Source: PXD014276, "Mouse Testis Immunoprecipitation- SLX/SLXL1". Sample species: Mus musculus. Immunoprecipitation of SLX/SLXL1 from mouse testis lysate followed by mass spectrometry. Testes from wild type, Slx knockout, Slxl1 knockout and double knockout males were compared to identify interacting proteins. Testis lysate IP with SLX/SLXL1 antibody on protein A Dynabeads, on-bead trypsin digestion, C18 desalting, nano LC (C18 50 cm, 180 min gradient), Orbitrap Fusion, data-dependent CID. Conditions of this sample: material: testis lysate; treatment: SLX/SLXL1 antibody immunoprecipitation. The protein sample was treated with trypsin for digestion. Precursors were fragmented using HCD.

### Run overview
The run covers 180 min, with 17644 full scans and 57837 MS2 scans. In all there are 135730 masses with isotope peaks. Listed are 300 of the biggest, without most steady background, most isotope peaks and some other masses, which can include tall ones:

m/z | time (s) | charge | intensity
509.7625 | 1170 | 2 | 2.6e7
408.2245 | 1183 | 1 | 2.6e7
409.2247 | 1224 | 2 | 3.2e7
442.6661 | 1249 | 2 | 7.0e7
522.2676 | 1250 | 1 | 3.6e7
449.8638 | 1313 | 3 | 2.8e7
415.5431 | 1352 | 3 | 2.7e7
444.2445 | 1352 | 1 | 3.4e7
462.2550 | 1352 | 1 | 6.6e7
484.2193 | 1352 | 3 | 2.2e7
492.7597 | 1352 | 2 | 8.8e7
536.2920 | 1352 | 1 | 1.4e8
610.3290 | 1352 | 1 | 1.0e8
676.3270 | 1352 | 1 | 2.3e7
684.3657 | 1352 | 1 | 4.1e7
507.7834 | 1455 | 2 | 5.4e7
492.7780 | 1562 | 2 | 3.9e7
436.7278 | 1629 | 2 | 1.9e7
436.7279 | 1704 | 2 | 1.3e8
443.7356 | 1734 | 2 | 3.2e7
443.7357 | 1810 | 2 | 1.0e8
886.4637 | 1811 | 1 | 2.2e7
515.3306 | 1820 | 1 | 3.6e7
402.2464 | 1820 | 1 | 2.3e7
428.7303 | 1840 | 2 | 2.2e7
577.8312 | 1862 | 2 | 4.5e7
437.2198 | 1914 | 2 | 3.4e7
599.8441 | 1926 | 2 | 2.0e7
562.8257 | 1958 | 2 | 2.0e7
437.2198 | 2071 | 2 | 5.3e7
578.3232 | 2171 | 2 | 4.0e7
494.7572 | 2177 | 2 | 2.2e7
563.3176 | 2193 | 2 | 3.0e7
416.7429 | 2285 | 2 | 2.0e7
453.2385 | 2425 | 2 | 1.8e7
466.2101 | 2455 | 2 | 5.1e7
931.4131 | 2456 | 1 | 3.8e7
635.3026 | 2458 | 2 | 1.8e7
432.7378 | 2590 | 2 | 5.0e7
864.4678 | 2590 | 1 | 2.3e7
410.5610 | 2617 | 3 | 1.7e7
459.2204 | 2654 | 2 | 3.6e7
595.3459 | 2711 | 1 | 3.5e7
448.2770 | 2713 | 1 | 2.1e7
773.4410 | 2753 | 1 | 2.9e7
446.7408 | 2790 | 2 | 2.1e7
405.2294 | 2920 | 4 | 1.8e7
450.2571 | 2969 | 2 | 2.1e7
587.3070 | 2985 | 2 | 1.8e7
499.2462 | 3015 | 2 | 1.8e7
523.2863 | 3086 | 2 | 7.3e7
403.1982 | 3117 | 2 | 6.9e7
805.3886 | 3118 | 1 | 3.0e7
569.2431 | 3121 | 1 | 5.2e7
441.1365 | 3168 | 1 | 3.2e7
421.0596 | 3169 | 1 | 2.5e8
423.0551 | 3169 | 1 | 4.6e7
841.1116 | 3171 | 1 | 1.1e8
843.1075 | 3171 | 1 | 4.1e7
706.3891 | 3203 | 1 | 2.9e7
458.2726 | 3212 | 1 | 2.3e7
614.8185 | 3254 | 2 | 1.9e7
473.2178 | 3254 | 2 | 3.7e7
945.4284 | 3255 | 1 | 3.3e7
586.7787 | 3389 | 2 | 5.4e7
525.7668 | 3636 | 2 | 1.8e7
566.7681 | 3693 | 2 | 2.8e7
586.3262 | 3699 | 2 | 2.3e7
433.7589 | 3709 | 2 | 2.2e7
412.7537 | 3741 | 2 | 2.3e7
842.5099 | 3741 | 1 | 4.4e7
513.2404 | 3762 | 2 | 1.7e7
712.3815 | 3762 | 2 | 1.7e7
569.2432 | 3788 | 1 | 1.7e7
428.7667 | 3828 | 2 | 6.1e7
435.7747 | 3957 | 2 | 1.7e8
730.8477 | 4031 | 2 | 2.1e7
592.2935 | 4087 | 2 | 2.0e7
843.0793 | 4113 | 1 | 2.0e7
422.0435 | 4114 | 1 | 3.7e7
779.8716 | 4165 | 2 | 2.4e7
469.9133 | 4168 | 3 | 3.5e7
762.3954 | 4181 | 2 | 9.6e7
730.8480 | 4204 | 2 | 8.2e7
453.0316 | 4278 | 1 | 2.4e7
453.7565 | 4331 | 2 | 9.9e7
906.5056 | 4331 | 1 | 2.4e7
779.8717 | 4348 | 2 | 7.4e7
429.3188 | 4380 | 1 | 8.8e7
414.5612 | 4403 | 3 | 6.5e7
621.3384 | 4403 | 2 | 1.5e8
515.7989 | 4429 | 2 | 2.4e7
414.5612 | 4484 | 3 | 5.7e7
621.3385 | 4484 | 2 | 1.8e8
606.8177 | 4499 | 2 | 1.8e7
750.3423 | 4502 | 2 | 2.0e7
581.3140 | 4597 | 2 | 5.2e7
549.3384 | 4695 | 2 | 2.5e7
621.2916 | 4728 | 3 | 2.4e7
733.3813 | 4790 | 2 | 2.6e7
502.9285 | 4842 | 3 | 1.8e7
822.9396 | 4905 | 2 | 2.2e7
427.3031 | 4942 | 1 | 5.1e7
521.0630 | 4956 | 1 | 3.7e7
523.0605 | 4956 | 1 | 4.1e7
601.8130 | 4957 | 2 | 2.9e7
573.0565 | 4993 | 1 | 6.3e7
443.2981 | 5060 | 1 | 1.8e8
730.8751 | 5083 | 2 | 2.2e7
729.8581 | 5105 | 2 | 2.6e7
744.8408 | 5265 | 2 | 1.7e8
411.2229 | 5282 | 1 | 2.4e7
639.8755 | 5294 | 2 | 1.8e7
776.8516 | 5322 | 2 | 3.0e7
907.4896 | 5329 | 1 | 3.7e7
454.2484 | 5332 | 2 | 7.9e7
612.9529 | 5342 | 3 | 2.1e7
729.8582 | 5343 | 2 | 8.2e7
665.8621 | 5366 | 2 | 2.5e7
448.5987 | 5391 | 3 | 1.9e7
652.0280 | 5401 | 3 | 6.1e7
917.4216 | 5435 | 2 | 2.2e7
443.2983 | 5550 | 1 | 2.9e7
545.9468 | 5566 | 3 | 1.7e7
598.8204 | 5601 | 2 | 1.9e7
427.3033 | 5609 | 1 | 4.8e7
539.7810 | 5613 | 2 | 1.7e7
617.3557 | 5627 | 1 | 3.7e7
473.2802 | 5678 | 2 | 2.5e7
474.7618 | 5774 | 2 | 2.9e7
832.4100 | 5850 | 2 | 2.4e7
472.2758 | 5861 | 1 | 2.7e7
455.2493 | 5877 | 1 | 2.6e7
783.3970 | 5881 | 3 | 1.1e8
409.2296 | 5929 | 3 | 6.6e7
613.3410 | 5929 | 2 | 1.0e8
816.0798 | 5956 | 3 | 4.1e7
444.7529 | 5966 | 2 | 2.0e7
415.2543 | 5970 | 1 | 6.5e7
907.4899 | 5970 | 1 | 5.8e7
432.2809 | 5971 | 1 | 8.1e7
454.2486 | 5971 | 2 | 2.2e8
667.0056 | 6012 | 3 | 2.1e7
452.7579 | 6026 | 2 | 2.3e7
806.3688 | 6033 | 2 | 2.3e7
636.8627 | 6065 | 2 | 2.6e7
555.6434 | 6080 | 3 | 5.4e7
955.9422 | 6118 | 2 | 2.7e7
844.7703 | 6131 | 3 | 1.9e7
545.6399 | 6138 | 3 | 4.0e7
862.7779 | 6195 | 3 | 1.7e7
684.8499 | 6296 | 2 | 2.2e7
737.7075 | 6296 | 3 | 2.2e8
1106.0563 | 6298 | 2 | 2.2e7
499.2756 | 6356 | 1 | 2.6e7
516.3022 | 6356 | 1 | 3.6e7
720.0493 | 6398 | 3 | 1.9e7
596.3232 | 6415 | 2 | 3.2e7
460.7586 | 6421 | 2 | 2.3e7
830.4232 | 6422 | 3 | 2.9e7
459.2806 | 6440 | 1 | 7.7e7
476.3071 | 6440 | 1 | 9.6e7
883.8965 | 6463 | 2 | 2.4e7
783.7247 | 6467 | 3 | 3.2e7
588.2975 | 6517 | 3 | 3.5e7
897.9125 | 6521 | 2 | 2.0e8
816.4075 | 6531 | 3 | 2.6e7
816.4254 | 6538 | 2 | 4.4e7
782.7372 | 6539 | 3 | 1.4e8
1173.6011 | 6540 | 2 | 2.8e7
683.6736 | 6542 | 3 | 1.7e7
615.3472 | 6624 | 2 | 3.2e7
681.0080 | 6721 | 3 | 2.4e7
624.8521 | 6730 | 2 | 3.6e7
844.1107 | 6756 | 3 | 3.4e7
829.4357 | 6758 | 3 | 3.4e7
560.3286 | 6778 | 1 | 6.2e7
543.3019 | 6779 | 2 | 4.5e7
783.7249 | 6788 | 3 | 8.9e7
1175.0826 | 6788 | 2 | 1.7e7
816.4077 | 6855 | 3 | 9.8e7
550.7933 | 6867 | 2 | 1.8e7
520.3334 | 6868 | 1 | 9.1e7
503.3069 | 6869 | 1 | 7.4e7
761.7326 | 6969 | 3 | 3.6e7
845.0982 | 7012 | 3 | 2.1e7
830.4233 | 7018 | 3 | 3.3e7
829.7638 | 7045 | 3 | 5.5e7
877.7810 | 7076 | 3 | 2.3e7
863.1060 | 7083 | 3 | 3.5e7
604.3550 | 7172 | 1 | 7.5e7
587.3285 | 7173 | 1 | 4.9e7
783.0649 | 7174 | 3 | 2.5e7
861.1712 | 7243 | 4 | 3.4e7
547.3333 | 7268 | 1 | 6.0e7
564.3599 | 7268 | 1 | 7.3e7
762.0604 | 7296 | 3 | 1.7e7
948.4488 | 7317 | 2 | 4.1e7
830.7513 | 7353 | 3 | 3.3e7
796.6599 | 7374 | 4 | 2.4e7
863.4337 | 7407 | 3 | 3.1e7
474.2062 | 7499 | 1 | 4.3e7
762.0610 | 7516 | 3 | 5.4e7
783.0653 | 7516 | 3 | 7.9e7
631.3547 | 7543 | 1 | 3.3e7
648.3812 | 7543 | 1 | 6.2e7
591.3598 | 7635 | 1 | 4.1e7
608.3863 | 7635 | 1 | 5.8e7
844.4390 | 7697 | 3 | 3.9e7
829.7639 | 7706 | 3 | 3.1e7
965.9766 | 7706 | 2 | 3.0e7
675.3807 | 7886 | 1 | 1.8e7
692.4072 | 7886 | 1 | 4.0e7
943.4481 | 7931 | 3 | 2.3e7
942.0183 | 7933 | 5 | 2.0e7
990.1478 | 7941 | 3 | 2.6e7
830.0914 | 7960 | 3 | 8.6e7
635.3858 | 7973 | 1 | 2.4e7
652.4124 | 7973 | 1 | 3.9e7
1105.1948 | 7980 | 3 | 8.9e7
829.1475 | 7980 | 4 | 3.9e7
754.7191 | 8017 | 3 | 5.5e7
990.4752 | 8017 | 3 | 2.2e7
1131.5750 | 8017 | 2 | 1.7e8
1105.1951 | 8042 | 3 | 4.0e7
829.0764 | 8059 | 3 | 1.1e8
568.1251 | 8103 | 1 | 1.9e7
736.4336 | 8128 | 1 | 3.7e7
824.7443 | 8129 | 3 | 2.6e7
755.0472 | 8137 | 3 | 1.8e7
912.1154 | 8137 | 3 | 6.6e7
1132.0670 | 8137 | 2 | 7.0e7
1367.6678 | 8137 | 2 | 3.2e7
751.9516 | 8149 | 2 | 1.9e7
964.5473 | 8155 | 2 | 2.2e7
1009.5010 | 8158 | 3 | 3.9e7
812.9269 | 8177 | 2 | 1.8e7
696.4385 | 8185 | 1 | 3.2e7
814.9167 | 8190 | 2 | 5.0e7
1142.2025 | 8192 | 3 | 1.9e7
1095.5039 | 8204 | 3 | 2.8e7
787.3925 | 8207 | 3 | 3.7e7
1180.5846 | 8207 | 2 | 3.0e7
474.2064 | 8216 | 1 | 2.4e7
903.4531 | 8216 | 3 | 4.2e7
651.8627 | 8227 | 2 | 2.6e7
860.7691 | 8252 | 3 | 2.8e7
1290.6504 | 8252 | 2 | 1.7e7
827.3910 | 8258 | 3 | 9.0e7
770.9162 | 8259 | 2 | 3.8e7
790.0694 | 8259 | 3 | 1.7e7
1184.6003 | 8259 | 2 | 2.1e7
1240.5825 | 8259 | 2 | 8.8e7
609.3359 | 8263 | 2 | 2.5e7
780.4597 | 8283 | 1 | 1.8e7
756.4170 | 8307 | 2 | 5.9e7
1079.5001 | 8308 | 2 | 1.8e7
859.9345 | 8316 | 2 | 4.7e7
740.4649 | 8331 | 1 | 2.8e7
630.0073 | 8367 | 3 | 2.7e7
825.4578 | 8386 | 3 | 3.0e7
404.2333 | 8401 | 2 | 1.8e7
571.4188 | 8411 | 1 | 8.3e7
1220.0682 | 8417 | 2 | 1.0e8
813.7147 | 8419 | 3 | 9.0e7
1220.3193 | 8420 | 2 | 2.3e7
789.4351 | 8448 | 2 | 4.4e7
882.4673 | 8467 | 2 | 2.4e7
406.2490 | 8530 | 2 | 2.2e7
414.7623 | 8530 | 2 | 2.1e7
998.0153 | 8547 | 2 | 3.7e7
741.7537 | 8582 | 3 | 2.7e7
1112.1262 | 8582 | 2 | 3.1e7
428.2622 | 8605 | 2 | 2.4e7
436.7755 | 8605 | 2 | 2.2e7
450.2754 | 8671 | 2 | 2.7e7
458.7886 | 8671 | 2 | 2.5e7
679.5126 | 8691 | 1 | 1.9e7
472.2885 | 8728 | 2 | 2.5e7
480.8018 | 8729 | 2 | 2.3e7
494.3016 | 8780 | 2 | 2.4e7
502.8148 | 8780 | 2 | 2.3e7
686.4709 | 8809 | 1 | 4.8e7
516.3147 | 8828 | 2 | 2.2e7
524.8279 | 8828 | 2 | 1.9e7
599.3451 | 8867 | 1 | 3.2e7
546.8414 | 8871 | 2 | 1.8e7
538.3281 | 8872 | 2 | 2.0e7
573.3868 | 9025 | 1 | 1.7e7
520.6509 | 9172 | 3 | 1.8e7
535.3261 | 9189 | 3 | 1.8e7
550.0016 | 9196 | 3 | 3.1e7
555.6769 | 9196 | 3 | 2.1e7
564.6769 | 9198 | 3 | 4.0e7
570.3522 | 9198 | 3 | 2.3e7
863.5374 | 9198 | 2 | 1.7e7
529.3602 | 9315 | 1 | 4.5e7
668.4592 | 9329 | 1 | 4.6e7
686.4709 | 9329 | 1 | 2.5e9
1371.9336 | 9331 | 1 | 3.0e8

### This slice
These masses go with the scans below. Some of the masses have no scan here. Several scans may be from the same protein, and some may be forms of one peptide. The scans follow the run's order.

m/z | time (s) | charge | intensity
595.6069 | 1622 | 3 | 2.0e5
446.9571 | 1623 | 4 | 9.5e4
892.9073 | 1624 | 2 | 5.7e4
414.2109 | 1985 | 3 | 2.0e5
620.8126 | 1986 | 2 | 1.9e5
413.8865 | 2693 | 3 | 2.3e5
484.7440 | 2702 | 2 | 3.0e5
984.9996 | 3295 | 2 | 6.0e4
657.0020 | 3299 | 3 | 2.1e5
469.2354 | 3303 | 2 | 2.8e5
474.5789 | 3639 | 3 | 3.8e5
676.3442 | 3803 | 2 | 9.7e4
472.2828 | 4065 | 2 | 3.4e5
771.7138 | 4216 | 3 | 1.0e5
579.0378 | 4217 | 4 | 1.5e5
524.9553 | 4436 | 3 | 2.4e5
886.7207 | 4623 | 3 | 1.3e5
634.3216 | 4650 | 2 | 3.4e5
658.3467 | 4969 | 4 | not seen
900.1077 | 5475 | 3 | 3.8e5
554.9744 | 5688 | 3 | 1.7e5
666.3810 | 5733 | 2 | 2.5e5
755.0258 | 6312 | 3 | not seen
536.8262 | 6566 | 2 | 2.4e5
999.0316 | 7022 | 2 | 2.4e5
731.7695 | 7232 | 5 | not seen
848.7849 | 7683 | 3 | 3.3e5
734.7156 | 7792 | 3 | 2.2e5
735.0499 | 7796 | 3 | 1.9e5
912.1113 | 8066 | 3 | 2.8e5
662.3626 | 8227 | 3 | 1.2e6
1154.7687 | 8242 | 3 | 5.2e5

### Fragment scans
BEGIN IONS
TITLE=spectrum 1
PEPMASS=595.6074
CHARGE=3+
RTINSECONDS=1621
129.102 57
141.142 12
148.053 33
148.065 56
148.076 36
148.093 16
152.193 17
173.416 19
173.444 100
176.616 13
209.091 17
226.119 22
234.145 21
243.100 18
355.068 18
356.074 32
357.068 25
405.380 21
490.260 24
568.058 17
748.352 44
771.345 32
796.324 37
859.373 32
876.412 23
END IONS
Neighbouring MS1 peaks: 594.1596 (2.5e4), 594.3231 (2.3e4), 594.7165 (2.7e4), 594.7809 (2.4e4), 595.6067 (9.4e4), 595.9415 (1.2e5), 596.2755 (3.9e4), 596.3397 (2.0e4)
Interpretation: DKDQGDHIQEEGAQSK
ID confidence: 0.90
Protein: Family with sequence similarity 186, member B (Fam186b, D3Z420)
Peak annotations:
234.145,y2+
490.260,y5+
748.352,y7+
876.412,y8+
771.345,y14++
796.324,b7+
129.102,y1-H2O+
859.373,y8-NH3+
226.119,b2-H2O+

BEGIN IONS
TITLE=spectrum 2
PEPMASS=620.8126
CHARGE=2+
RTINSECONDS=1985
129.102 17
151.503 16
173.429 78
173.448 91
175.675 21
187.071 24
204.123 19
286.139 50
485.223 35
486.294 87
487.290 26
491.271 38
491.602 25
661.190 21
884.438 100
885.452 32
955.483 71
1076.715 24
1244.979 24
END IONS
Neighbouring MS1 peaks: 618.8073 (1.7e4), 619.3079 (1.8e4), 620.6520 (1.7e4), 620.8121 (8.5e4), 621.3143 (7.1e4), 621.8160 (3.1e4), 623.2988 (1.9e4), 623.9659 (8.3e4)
Interpretation: ADVASSSHPIEK
ID confidence: 0.90
Protein: Family with sequence similarity 186, member B (Fam186b, D3Z420)
Peak annotations:
486.294,y4+
884.438,y8+
955.483,y9+
187.071,b2+
286.139,b3+
129.102,y1-H2O+

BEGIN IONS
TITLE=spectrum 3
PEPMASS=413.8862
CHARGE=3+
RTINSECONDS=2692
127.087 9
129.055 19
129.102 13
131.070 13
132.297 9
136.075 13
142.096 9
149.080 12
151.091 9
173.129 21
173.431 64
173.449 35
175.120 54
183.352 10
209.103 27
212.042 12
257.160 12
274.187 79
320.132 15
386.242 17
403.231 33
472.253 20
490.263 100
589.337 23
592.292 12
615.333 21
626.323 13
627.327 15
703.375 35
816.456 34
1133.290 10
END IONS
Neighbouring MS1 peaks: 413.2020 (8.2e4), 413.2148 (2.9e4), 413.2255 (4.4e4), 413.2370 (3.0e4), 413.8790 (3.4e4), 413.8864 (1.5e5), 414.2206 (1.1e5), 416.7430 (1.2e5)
Interpretation: NTAHLNVSEVR
ID confidence: 0.99
Protein: Family with sequence similarity 186, member B (Fam186b, D3Z420)
Peak annotations:
175.120,y1+
274.187,y2+
403.231,y3+
490.263,y4+
589.337,y5+
703.375,y6+
816.456,y7+
257.160,y2-NH3+
472.253,y4-H2O+
209.103,internal AH

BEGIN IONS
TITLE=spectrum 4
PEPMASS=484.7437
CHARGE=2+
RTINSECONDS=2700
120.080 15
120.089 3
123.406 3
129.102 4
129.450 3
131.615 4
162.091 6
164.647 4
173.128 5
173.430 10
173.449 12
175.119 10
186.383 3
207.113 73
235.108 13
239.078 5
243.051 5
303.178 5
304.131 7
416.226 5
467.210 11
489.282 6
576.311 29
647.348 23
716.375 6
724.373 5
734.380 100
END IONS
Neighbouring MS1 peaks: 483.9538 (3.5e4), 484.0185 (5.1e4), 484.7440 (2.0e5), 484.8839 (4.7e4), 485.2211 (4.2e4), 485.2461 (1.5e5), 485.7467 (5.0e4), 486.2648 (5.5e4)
Interpretation: SFSASSVQR
ID confidence: 0.99
Protein: Family with sequence similarity 186, member B (Fam186b, D3Z420)
Peak annotations:
175.119,y1+
303.178,y2+
489.282,y4+
576.311,y5+
647.348,y6+
734.380,y7+
235.108,b2+
716.375,y7-H2O+
304.131,b3-H2O+
207.113,a2+
120.080,immonium F

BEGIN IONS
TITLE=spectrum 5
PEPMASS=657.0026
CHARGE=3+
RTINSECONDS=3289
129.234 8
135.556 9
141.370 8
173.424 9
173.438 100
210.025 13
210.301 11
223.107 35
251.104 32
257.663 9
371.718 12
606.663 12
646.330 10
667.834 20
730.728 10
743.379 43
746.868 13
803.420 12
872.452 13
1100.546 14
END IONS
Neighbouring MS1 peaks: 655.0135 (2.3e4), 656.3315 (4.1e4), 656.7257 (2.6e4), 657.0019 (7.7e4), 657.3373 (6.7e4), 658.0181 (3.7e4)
Interpretation: SYILASPHTQQPGQGTQR
ID confidence: 0.90
Protein: Family with sequence similarity 186, member B (Fam186b, D3Z420)
Peak annotations:
646.330,y6+
743.379,y7+
1100.546,y10+
667.834,y12++
746.868,y14++
251.104,b2+
223.107,a2+

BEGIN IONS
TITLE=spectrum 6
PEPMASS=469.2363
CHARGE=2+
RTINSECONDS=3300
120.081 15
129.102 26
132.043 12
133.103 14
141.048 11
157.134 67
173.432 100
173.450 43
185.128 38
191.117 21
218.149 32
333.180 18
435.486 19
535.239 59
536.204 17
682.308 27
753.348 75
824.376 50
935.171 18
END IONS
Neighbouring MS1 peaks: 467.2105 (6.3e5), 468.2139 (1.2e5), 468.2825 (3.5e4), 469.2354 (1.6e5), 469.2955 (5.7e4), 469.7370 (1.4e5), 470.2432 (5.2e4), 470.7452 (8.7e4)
Interpretation: LAAFSDDAK
ID confidence: 0.99
Protein: Family with sequence similarity 186, member B (Fam186b, D3Z420)
Peak annotations:
218.149,y2+
333.180,y3+
535.239,y5+
682.308,y6+
753.348,y7+
824.376,y8+
185.128,b2+
129.102,y1-H2O+
157.134,a2+
120.081,immonium F

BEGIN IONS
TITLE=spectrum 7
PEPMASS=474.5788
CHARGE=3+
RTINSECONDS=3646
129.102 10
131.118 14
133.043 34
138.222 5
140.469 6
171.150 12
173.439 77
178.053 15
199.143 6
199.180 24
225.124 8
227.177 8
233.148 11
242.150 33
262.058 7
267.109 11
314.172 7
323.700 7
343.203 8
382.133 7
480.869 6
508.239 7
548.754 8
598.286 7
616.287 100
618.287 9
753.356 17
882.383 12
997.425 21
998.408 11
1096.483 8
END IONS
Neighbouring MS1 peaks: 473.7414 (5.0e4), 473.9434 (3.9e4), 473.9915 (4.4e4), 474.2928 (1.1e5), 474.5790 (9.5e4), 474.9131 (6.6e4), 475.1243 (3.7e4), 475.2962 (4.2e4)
Interpretation: LLVVDEHPSC(cam)PR
ID confidence: 0.99
Protein: Family with sequence similarity 186, member B (Fam186b, D3Z420)
Peak annotations:
616.287,y5+
753.356,y6+
882.383,y7+
997.425,y8+
1096.483,y9+
548.754,y9++
598.286,y10++
227.177,b2+
199.180,a2+
314.172,internal VVD
133.043,immonium C(cam)

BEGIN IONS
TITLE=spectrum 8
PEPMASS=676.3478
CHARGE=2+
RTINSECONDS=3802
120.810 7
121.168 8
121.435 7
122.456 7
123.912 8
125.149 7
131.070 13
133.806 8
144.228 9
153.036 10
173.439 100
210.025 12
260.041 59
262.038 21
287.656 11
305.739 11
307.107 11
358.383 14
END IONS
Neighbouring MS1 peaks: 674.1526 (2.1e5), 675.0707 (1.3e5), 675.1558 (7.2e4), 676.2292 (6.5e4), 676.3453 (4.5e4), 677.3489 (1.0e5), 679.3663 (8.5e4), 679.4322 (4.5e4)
Interpretation: no reliable match

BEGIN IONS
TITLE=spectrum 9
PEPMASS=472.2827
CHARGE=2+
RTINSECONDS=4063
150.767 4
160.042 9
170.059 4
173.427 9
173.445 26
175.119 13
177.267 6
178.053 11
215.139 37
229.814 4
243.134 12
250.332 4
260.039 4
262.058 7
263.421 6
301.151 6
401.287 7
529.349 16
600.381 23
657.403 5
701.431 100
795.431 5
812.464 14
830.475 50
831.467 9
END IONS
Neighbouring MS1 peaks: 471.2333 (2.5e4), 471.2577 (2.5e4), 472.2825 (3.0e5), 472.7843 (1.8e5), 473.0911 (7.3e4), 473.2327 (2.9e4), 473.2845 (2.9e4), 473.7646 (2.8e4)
Interpretation: IETAQLIR
ID confidence: 0.99
Protein: Family with sequence similarity 186, member B (Fam186b, D3Z420)
Peak annotations:
175.119,y1+
401.287,y3+
529.349,y4+
600.381,y5+
701.431,y6+
830.475,y7+
243.134,b2+
812.464,y7-H2O+
215.139,a2+
301.151,internal TAQ

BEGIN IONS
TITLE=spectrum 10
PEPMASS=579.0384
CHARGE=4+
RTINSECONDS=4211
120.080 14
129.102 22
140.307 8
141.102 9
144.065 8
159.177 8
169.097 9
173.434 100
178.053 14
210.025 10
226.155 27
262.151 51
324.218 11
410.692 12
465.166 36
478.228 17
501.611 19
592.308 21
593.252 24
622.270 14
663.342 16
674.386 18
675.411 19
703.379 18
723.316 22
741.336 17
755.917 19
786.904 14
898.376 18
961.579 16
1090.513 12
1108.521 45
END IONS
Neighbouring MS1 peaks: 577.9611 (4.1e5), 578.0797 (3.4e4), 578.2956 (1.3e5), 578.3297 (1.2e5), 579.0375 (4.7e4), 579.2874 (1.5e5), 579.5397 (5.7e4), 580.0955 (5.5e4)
Interpretation: AWHSGTTPAAPKPIFGTDTDSR
ID confidence: 0.90
Protein: Family with sequence similarity 186, member B (Fam186b, D3Z420)
Peak annotations:
262.151,y2+
478.228,y4+
593.252,y5+
898.376,y8+
1108.521,y10+
786.904,y15++
592.308,y17+++
741.336,b7+
1090.513,y10-H2O+
622.270,b6-H2O+
723.316,b7-H2O+
410.692,b8-H2O++
141.102,internal PA-CO
169.097,internal PA
226.155,internal PK
120.080,immonium F

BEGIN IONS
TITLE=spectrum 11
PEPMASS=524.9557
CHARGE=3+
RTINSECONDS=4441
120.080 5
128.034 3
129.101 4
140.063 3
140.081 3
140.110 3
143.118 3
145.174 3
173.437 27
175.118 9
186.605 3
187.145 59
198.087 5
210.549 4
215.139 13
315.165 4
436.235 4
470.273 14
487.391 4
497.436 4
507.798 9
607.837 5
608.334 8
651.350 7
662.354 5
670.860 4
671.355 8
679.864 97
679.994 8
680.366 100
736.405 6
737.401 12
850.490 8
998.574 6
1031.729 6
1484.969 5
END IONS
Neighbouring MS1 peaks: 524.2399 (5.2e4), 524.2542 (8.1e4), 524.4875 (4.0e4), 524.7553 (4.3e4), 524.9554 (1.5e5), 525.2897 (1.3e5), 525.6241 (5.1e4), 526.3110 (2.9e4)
Interpretation: TLGSAEFLQRPPTR
ID confidence: 0.99
Protein: Family with sequence similarity 186, member B (Fam186b, D3Z420)
Peak annotations:
175.118,y1+
470.273,y4+
507.798,y8++
607.837,y10++
651.350,y11++
679.864,y12++
736.405,y13++
215.139,b2+
737.401,y6-NH3+
850.490,y7-NH3+
670.860,y12-H2O++
671.355,y12-NH3++
187.145,a2+
120.080,immonium F
680.366,y12++ M+1

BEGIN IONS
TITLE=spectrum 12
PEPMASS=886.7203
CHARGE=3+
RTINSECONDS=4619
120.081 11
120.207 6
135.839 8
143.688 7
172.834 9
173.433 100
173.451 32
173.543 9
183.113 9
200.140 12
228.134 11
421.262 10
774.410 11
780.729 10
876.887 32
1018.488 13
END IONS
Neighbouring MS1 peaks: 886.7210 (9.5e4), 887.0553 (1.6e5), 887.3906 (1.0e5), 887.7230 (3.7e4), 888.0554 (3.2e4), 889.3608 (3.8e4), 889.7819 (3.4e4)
Interpretation: QVFESDEAPDGSSYQDEQDDLKR
ID confidence: 0.60
Protein: Dedicator of cytokinesis protein 7 (Dock7, Q8R1A4), if the peptide is right
Peak annotations:
774.410,y6+
1018.488,y8+
876.887,y15++
228.134,b2+
200.140,a2+
120.081,immonium F

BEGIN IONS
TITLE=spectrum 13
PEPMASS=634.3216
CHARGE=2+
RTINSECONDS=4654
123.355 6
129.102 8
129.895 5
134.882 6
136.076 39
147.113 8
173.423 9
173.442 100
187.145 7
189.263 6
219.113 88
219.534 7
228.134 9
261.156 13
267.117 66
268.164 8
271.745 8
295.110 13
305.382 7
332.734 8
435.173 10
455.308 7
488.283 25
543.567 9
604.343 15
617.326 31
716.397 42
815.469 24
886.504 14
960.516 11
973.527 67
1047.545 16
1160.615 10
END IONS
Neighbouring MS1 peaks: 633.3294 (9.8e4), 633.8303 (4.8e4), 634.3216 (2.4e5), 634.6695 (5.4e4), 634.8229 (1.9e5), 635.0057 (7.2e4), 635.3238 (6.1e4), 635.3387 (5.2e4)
Interpretation: YMSAVVENLNK
ID confidence: 0.99
Protein: Family with sequence similarity 186, member B (Fam186b, D3Z420)
Peak annotations:
147.113,y1+
261.156,y2+
488.283,y4+
617.326,y5+
716.397,y6+
815.469,y7+
886.504,y8+
973.527,y9+
295.110,b2+
129.102,y1-H2O+
435.173,b4-H2O+
267.117,a2+
228.134,internal NL
136.076,immonium Y

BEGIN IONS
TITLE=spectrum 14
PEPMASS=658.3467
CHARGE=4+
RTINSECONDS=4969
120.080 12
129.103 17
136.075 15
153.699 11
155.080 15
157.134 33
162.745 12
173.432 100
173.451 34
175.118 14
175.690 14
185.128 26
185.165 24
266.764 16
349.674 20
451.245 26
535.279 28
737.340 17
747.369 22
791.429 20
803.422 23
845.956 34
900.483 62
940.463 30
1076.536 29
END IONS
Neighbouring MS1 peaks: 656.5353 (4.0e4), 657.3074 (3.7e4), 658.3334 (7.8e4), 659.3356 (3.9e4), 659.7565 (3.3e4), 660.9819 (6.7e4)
Interpretation: HFIHYLEPPEKEPLPGQGTALEK
ID confidence: 0.60
Protein: Family with sequence similarity 186, member B (Fam186b, D3Z420), if the peptide is right
Peak annotations:
803.422,y8+
900.483,y9+
845.956,y16++
535.279,b4+
349.674,b5++
940.463,b7+
129.103,y1-H2O+
120.080,immonium F
136.075,immonium Y

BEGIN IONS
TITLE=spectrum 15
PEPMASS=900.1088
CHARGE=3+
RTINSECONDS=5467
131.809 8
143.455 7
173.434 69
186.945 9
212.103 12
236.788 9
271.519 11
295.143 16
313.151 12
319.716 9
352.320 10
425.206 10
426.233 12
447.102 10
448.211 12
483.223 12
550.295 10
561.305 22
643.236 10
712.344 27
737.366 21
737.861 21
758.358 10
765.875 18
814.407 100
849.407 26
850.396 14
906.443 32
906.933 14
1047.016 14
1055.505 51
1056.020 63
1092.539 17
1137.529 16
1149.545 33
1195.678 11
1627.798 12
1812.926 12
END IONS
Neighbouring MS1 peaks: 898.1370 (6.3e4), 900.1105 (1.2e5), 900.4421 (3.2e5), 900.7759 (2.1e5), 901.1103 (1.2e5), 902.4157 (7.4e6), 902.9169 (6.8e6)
Interpretation: LPNTYPNSPSPGPGGLGGSVHYATMAR
ID confidence: 0.90
Protein: Dedicator of cytokinesis protein 7 (Dock7, Q8R1A4)
Peak annotations:
712.344,y6+
849.407,y7+
425.206,y7++
1092.539,y10+
1149.545,y11+
737.366,y15++
765.875,y16++
1627.798,y17+
814.407,y17++
906.443,y19++
1055.505,y22++
426.233,b4+
212.103,internal PN
313.151,internal PNT
737.861,y15++ M+1

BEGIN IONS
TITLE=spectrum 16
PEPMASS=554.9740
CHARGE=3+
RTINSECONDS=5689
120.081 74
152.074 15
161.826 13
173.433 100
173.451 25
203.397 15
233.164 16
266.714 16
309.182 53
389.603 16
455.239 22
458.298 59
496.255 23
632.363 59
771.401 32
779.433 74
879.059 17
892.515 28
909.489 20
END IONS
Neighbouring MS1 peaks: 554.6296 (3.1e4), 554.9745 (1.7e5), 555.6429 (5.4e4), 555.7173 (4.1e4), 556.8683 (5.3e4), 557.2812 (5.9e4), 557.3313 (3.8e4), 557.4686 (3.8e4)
Interpretation: EKGQAVSALFSSPLTK
ID confidence: 0.90
Protein: Family with sequence similarity 186, member B (Fam186b, D3Z420)
Peak annotations:
458.298,y4+
632.363,y6+
779.433,y7+
892.515,y8+
771.401,b8+
496.255,b5-H2O+
120.081,immonium F

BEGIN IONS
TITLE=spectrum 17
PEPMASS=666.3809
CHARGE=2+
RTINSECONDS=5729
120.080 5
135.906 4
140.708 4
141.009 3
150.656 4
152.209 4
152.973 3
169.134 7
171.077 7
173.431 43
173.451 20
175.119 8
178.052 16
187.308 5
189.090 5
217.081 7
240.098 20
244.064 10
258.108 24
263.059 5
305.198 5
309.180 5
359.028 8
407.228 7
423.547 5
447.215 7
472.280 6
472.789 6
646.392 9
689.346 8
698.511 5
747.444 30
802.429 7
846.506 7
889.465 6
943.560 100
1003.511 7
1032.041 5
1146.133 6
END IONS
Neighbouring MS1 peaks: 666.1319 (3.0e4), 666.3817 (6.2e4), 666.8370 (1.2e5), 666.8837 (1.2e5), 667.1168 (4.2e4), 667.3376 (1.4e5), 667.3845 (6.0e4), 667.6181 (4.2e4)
Interpretation: STSLPVTGTSILR
ID confidence: 0.99
Protein: Family with sequence similarity 186, member B (Fam186b, D3Z420)
Peak annotations:
175.119,y1+
646.392,y6+
747.444,y7+
846.506,y8+
943.560,y9+
472.280,y9++
189.090,b2+
171.077,b2-H2O+
258.108,b3-H2O+

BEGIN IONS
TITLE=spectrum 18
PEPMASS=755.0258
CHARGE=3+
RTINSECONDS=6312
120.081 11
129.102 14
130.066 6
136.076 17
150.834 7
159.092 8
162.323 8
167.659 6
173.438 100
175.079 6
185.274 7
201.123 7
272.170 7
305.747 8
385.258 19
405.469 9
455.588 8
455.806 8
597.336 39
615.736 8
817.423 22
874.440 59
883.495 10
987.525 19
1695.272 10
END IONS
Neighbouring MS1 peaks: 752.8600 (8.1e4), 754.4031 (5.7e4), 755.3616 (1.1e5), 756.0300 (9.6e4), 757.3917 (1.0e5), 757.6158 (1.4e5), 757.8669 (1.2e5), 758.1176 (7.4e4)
Interpretation: KTPTNMC(cam)WEQLGGYPDIPR
ID confidence: 0.90
Protein: Family with sequence similarity 186, member B (Fam186b, D3Z420)
Peak annotations:
272.170,y2+
385.258,y3+
597.336,y5+
817.423,y7+
874.440,y8+
987.525,y9+
136.076,immonium Y
159.092,immonium W

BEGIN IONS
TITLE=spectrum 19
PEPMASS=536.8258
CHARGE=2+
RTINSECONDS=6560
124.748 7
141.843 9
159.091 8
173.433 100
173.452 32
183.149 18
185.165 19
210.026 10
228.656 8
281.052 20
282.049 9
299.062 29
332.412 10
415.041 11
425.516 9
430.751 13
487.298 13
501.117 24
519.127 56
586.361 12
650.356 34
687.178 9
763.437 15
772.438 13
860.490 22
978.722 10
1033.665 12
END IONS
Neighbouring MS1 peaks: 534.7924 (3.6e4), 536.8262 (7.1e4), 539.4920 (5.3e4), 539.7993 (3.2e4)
Interpretation: VLPLSLMATK
ID confidence: 0.90
Protein: Family with sequence similarity 186, member B (Fam186b, D3Z420)
Peak annotations:
650.356,y6+
763.437,y7+
860.490,y8+
430.751,y8++
487.298,y9++
185.165,a2+

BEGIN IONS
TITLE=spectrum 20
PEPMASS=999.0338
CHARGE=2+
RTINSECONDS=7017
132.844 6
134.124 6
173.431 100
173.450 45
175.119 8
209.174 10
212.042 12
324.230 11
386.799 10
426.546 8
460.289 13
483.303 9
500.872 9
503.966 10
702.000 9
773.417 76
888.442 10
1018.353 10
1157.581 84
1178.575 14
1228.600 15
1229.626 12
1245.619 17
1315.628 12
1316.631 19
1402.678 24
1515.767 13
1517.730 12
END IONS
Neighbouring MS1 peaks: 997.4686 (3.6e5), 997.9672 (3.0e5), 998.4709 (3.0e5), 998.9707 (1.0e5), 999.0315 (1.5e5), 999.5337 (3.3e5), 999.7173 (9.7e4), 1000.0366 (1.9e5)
Interpretation: ASPLLLSSAPATDPTDAITR
ID confidence: 0.90
Protein: DISP complex protein LRCH3 (Lrch3, Q8BVU0)
Peak annotations:
175.119,y1+
460.289,y4+
773.417,y7+
888.442,y8+
1157.581,y11+
1402.678,y14+
1515.767,y15+
324.230,internal PLL

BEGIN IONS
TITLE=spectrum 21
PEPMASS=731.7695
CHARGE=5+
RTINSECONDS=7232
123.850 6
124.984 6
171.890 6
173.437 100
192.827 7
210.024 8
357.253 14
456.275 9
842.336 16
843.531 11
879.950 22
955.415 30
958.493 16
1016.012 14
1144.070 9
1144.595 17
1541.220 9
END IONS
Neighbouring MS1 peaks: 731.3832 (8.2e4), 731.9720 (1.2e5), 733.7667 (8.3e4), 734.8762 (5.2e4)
Interpretation: SQHTDDSALLVSLSGLDGVSC(cam)VATRPHSSAFTPLK via the M+1 peak
ID confidence: 0.60
Protein: DISP complex protein LRCH3 (Lrch3, Q8BVU0), if the peptide is right
Peak annotations:
357.253,y3+
879.950,y16++
1144.070,y22++
842.336,b8+
955.415,b9+

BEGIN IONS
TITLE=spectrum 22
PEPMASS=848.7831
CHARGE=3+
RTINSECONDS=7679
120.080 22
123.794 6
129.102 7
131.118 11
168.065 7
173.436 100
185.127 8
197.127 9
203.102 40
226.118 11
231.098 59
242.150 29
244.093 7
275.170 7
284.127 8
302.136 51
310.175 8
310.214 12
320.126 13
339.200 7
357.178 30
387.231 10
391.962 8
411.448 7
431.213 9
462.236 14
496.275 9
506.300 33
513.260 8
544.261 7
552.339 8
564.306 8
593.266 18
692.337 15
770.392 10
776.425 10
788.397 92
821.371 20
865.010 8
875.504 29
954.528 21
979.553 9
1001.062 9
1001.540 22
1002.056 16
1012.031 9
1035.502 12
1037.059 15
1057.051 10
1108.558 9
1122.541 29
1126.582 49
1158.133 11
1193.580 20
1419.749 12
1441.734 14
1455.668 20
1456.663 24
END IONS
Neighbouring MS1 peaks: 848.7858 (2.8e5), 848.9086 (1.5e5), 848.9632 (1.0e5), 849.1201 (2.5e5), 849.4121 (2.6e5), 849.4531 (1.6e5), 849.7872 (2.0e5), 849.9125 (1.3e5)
Interpretation: TEALEPVLLHSEVPQIPTQWEK
ID confidence: 0.90
Protein: Family with sequence similarity 186, member B (Fam186b, D3Z420)
Peak annotations:
462.236,y3+
788.397,y6+
1126.582,y9+
1441.734,y12+
231.098,b2+
302.136,b3+
544.261,b5+
129.102,y1-H2O+
770.392,y6-H2O+
1057.051,y18-NH3++
284.127,b3-H2O+
203.102,a2+
310.214,internal PVL
Further peaks fit a co-eluting peptide: LQDFASTIEVMEEGK, charge 2, m/z 848.91; its peaks: b2+ 242.150, b3+ 357.178, y7+ 821.371, y9+ 1035.502, y10+ 1122.541, y11+ 1193.580, y13+ 1455.668

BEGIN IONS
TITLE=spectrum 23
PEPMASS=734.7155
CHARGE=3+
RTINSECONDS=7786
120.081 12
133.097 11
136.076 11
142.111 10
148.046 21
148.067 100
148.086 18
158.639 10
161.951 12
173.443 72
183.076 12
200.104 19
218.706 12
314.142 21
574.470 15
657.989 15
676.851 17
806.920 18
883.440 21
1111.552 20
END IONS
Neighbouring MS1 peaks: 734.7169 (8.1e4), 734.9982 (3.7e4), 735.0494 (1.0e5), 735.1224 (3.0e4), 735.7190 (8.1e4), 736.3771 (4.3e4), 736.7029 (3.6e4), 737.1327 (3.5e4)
Interpretation: AQNLYLFLENIDHQQSLR
ID confidence: 0.90
Protein: Family with sequence similarity 186, member B (Fam186b, D3Z420)
Peak annotations:
883.440,y7+
676.851,y11++
806.920,y13++
200.104,b2+
183.076,b2-NH3+
120.081,immonium F
136.076,immonium Y

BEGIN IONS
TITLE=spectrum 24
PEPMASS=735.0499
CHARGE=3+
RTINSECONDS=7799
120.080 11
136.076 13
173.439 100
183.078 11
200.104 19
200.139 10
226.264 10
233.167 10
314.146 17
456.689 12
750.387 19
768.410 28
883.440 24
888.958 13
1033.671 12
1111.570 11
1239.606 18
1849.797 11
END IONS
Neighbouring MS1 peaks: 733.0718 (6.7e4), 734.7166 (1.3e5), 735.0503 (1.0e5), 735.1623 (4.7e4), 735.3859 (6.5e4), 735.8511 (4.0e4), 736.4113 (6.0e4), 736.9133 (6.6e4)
Interpretation: AQNLYLFLENIDHQQSLR via the M+1 peak
ID confidence: 0.90
Protein: Family with sequence similarity 186, member B (Fam186b, D3Z420)
Peak annotations:
768.410,y6+
883.440,y7+
1239.606,y10+
750.387,y12++
200.104,b2+
314.146,b3+
183.078,b2-NH3+
120.080,immonium F
136.076,immonium Y

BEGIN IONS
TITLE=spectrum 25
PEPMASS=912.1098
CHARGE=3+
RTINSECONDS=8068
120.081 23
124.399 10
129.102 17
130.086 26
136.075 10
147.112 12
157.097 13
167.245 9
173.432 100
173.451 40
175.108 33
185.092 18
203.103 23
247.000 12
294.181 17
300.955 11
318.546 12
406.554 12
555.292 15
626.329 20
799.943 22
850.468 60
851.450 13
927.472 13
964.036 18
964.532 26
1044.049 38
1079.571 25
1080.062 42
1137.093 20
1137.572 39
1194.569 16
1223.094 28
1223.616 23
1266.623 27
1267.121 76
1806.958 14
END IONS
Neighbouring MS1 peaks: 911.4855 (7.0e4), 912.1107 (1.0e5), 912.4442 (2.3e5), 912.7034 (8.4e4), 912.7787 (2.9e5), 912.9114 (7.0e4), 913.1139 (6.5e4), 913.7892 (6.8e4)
Interpretation: TTSGDDAC(cam)NLTSFRPATLTVANFFK
ID confidence: 0.99
Protein: Dedicator of cytokinesis protein 7 (Dock7, Q8R1A4)
Peak annotations:
147.112,y1+
294.181,y2+
555.292,y4+
626.329,y5+
799.943,y14++
850.468,y15++
964.036,y17++
1044.049,y18++
1079.571,y19++
1137.093,y20++
1194.569,y21++
1223.094,y22++
1266.623,y23++
203.103,b2+
129.102,y1-H2O+
130.086,y1-NH3+
185.092,b2-H2O+
175.108,a2+
120.081,immonium F
964.532,y17++ M+1
1267.121,y23++ M+1

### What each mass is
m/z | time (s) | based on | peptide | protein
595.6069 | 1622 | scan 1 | DKDQGDHIQEEGAQSK | Fam186b
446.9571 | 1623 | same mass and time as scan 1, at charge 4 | DKDQGDHIQEEGAQSK | Fam186b
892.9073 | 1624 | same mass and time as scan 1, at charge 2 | DKDQGDHIQEEGAQSK | Fam186b
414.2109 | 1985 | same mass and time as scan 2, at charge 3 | ADVASSSHPIEK | Fam186b
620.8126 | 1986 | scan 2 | ADVASSSHPIEK | Fam186b
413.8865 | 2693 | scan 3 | NTAHLNVSEVR | Fam186b
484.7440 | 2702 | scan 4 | SFSASSVQR | Fam186b
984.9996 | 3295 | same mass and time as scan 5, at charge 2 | SYILASPHTQQPGQGTQR | Fam186b
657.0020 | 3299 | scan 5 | SYILASPHTQQPGQGTQR | Fam186b
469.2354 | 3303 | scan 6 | LAAFSDDAK | Fam186b
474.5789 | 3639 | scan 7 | LLVVDEHPSC(cam)PR | Fam186b
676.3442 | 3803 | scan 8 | unassigned | -
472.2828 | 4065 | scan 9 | IETAQLIR | Fam186b
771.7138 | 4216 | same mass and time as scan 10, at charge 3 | AWHSGTTPAAPKPIFGTDTDSR | Fam186b
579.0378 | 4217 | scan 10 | AWHSGTTPAAPKPIFGTDTDSR | Fam186b
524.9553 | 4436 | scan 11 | TLGSAEFLQRPPTR | Fam186b
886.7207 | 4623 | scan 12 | QVFESDEAPDGSSYQDEQDDLKR (uncertain) | Dock7, if the peptide is right
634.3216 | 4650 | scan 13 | YMSAVVENLNK | Fam186b
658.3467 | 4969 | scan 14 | HFIHYLEPPEKEPLPGQGTALEK (uncertain) | Fam186b, if the peptide is right
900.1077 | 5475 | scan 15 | LPNTYPNSPSPGPGGLGGSVHYATMAR | Dock7
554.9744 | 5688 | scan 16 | EKGQAVSALFSSPLTK | Fam186b
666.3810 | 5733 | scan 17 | STSLPVTGTSILR | Fam186b
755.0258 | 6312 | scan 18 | KTPTNMC(cam)WEQLGGYPDIPR | Fam186b
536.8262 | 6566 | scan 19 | VLPLSLMATK | Fam186b
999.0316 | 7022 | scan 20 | ASPLLLSSAPATDPTDAITR | Lrch3
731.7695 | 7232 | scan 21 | SQHTDDSALLVSLSGLDGVSC(cam)VATRPHSSAFTPLK via the M+1 peak (uncertain) | Lrch3, if the peptide is right
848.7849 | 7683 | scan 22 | TEALEPVLLHSEVPQIPTQWEK | Fam186b
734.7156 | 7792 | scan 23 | AQNLYLFLENIDHQQSLR | Fam186b
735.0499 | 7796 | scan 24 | AQNLYLFLENIDHQQSLR via the M+1 peak | Fam186b
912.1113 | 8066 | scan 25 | TTSGDDAC(cam)NLTSFRPATLTVANFFK | Dock7
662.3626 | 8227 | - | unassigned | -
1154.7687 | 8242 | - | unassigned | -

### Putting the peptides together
- Scans 1, 2, 3, 4, 5, 6, 7, 9, 10, 11, 13, 16, 17, 18, 19, 22, 23 and 24: 17 peptides of Family with sequence similarity 186, member B (Fam186b, D3Z420). These scans cover residues 22-29, 83-91, 136-145, 203-213, 235-245, 362-399, 408-429, 435-450, 575-606, 615-627, 728-745, 842-884 and 893-901 of its 943 residues. Scan 14 may belong here too.
- Scans 15 and 25: 2 peptides of Dedicator of cytokinesis protein 7 (Dock7, Q8R1A4). These scans cover residues 450-474 and 855-881 of its 2130 residues. Scan 12 may belong here too.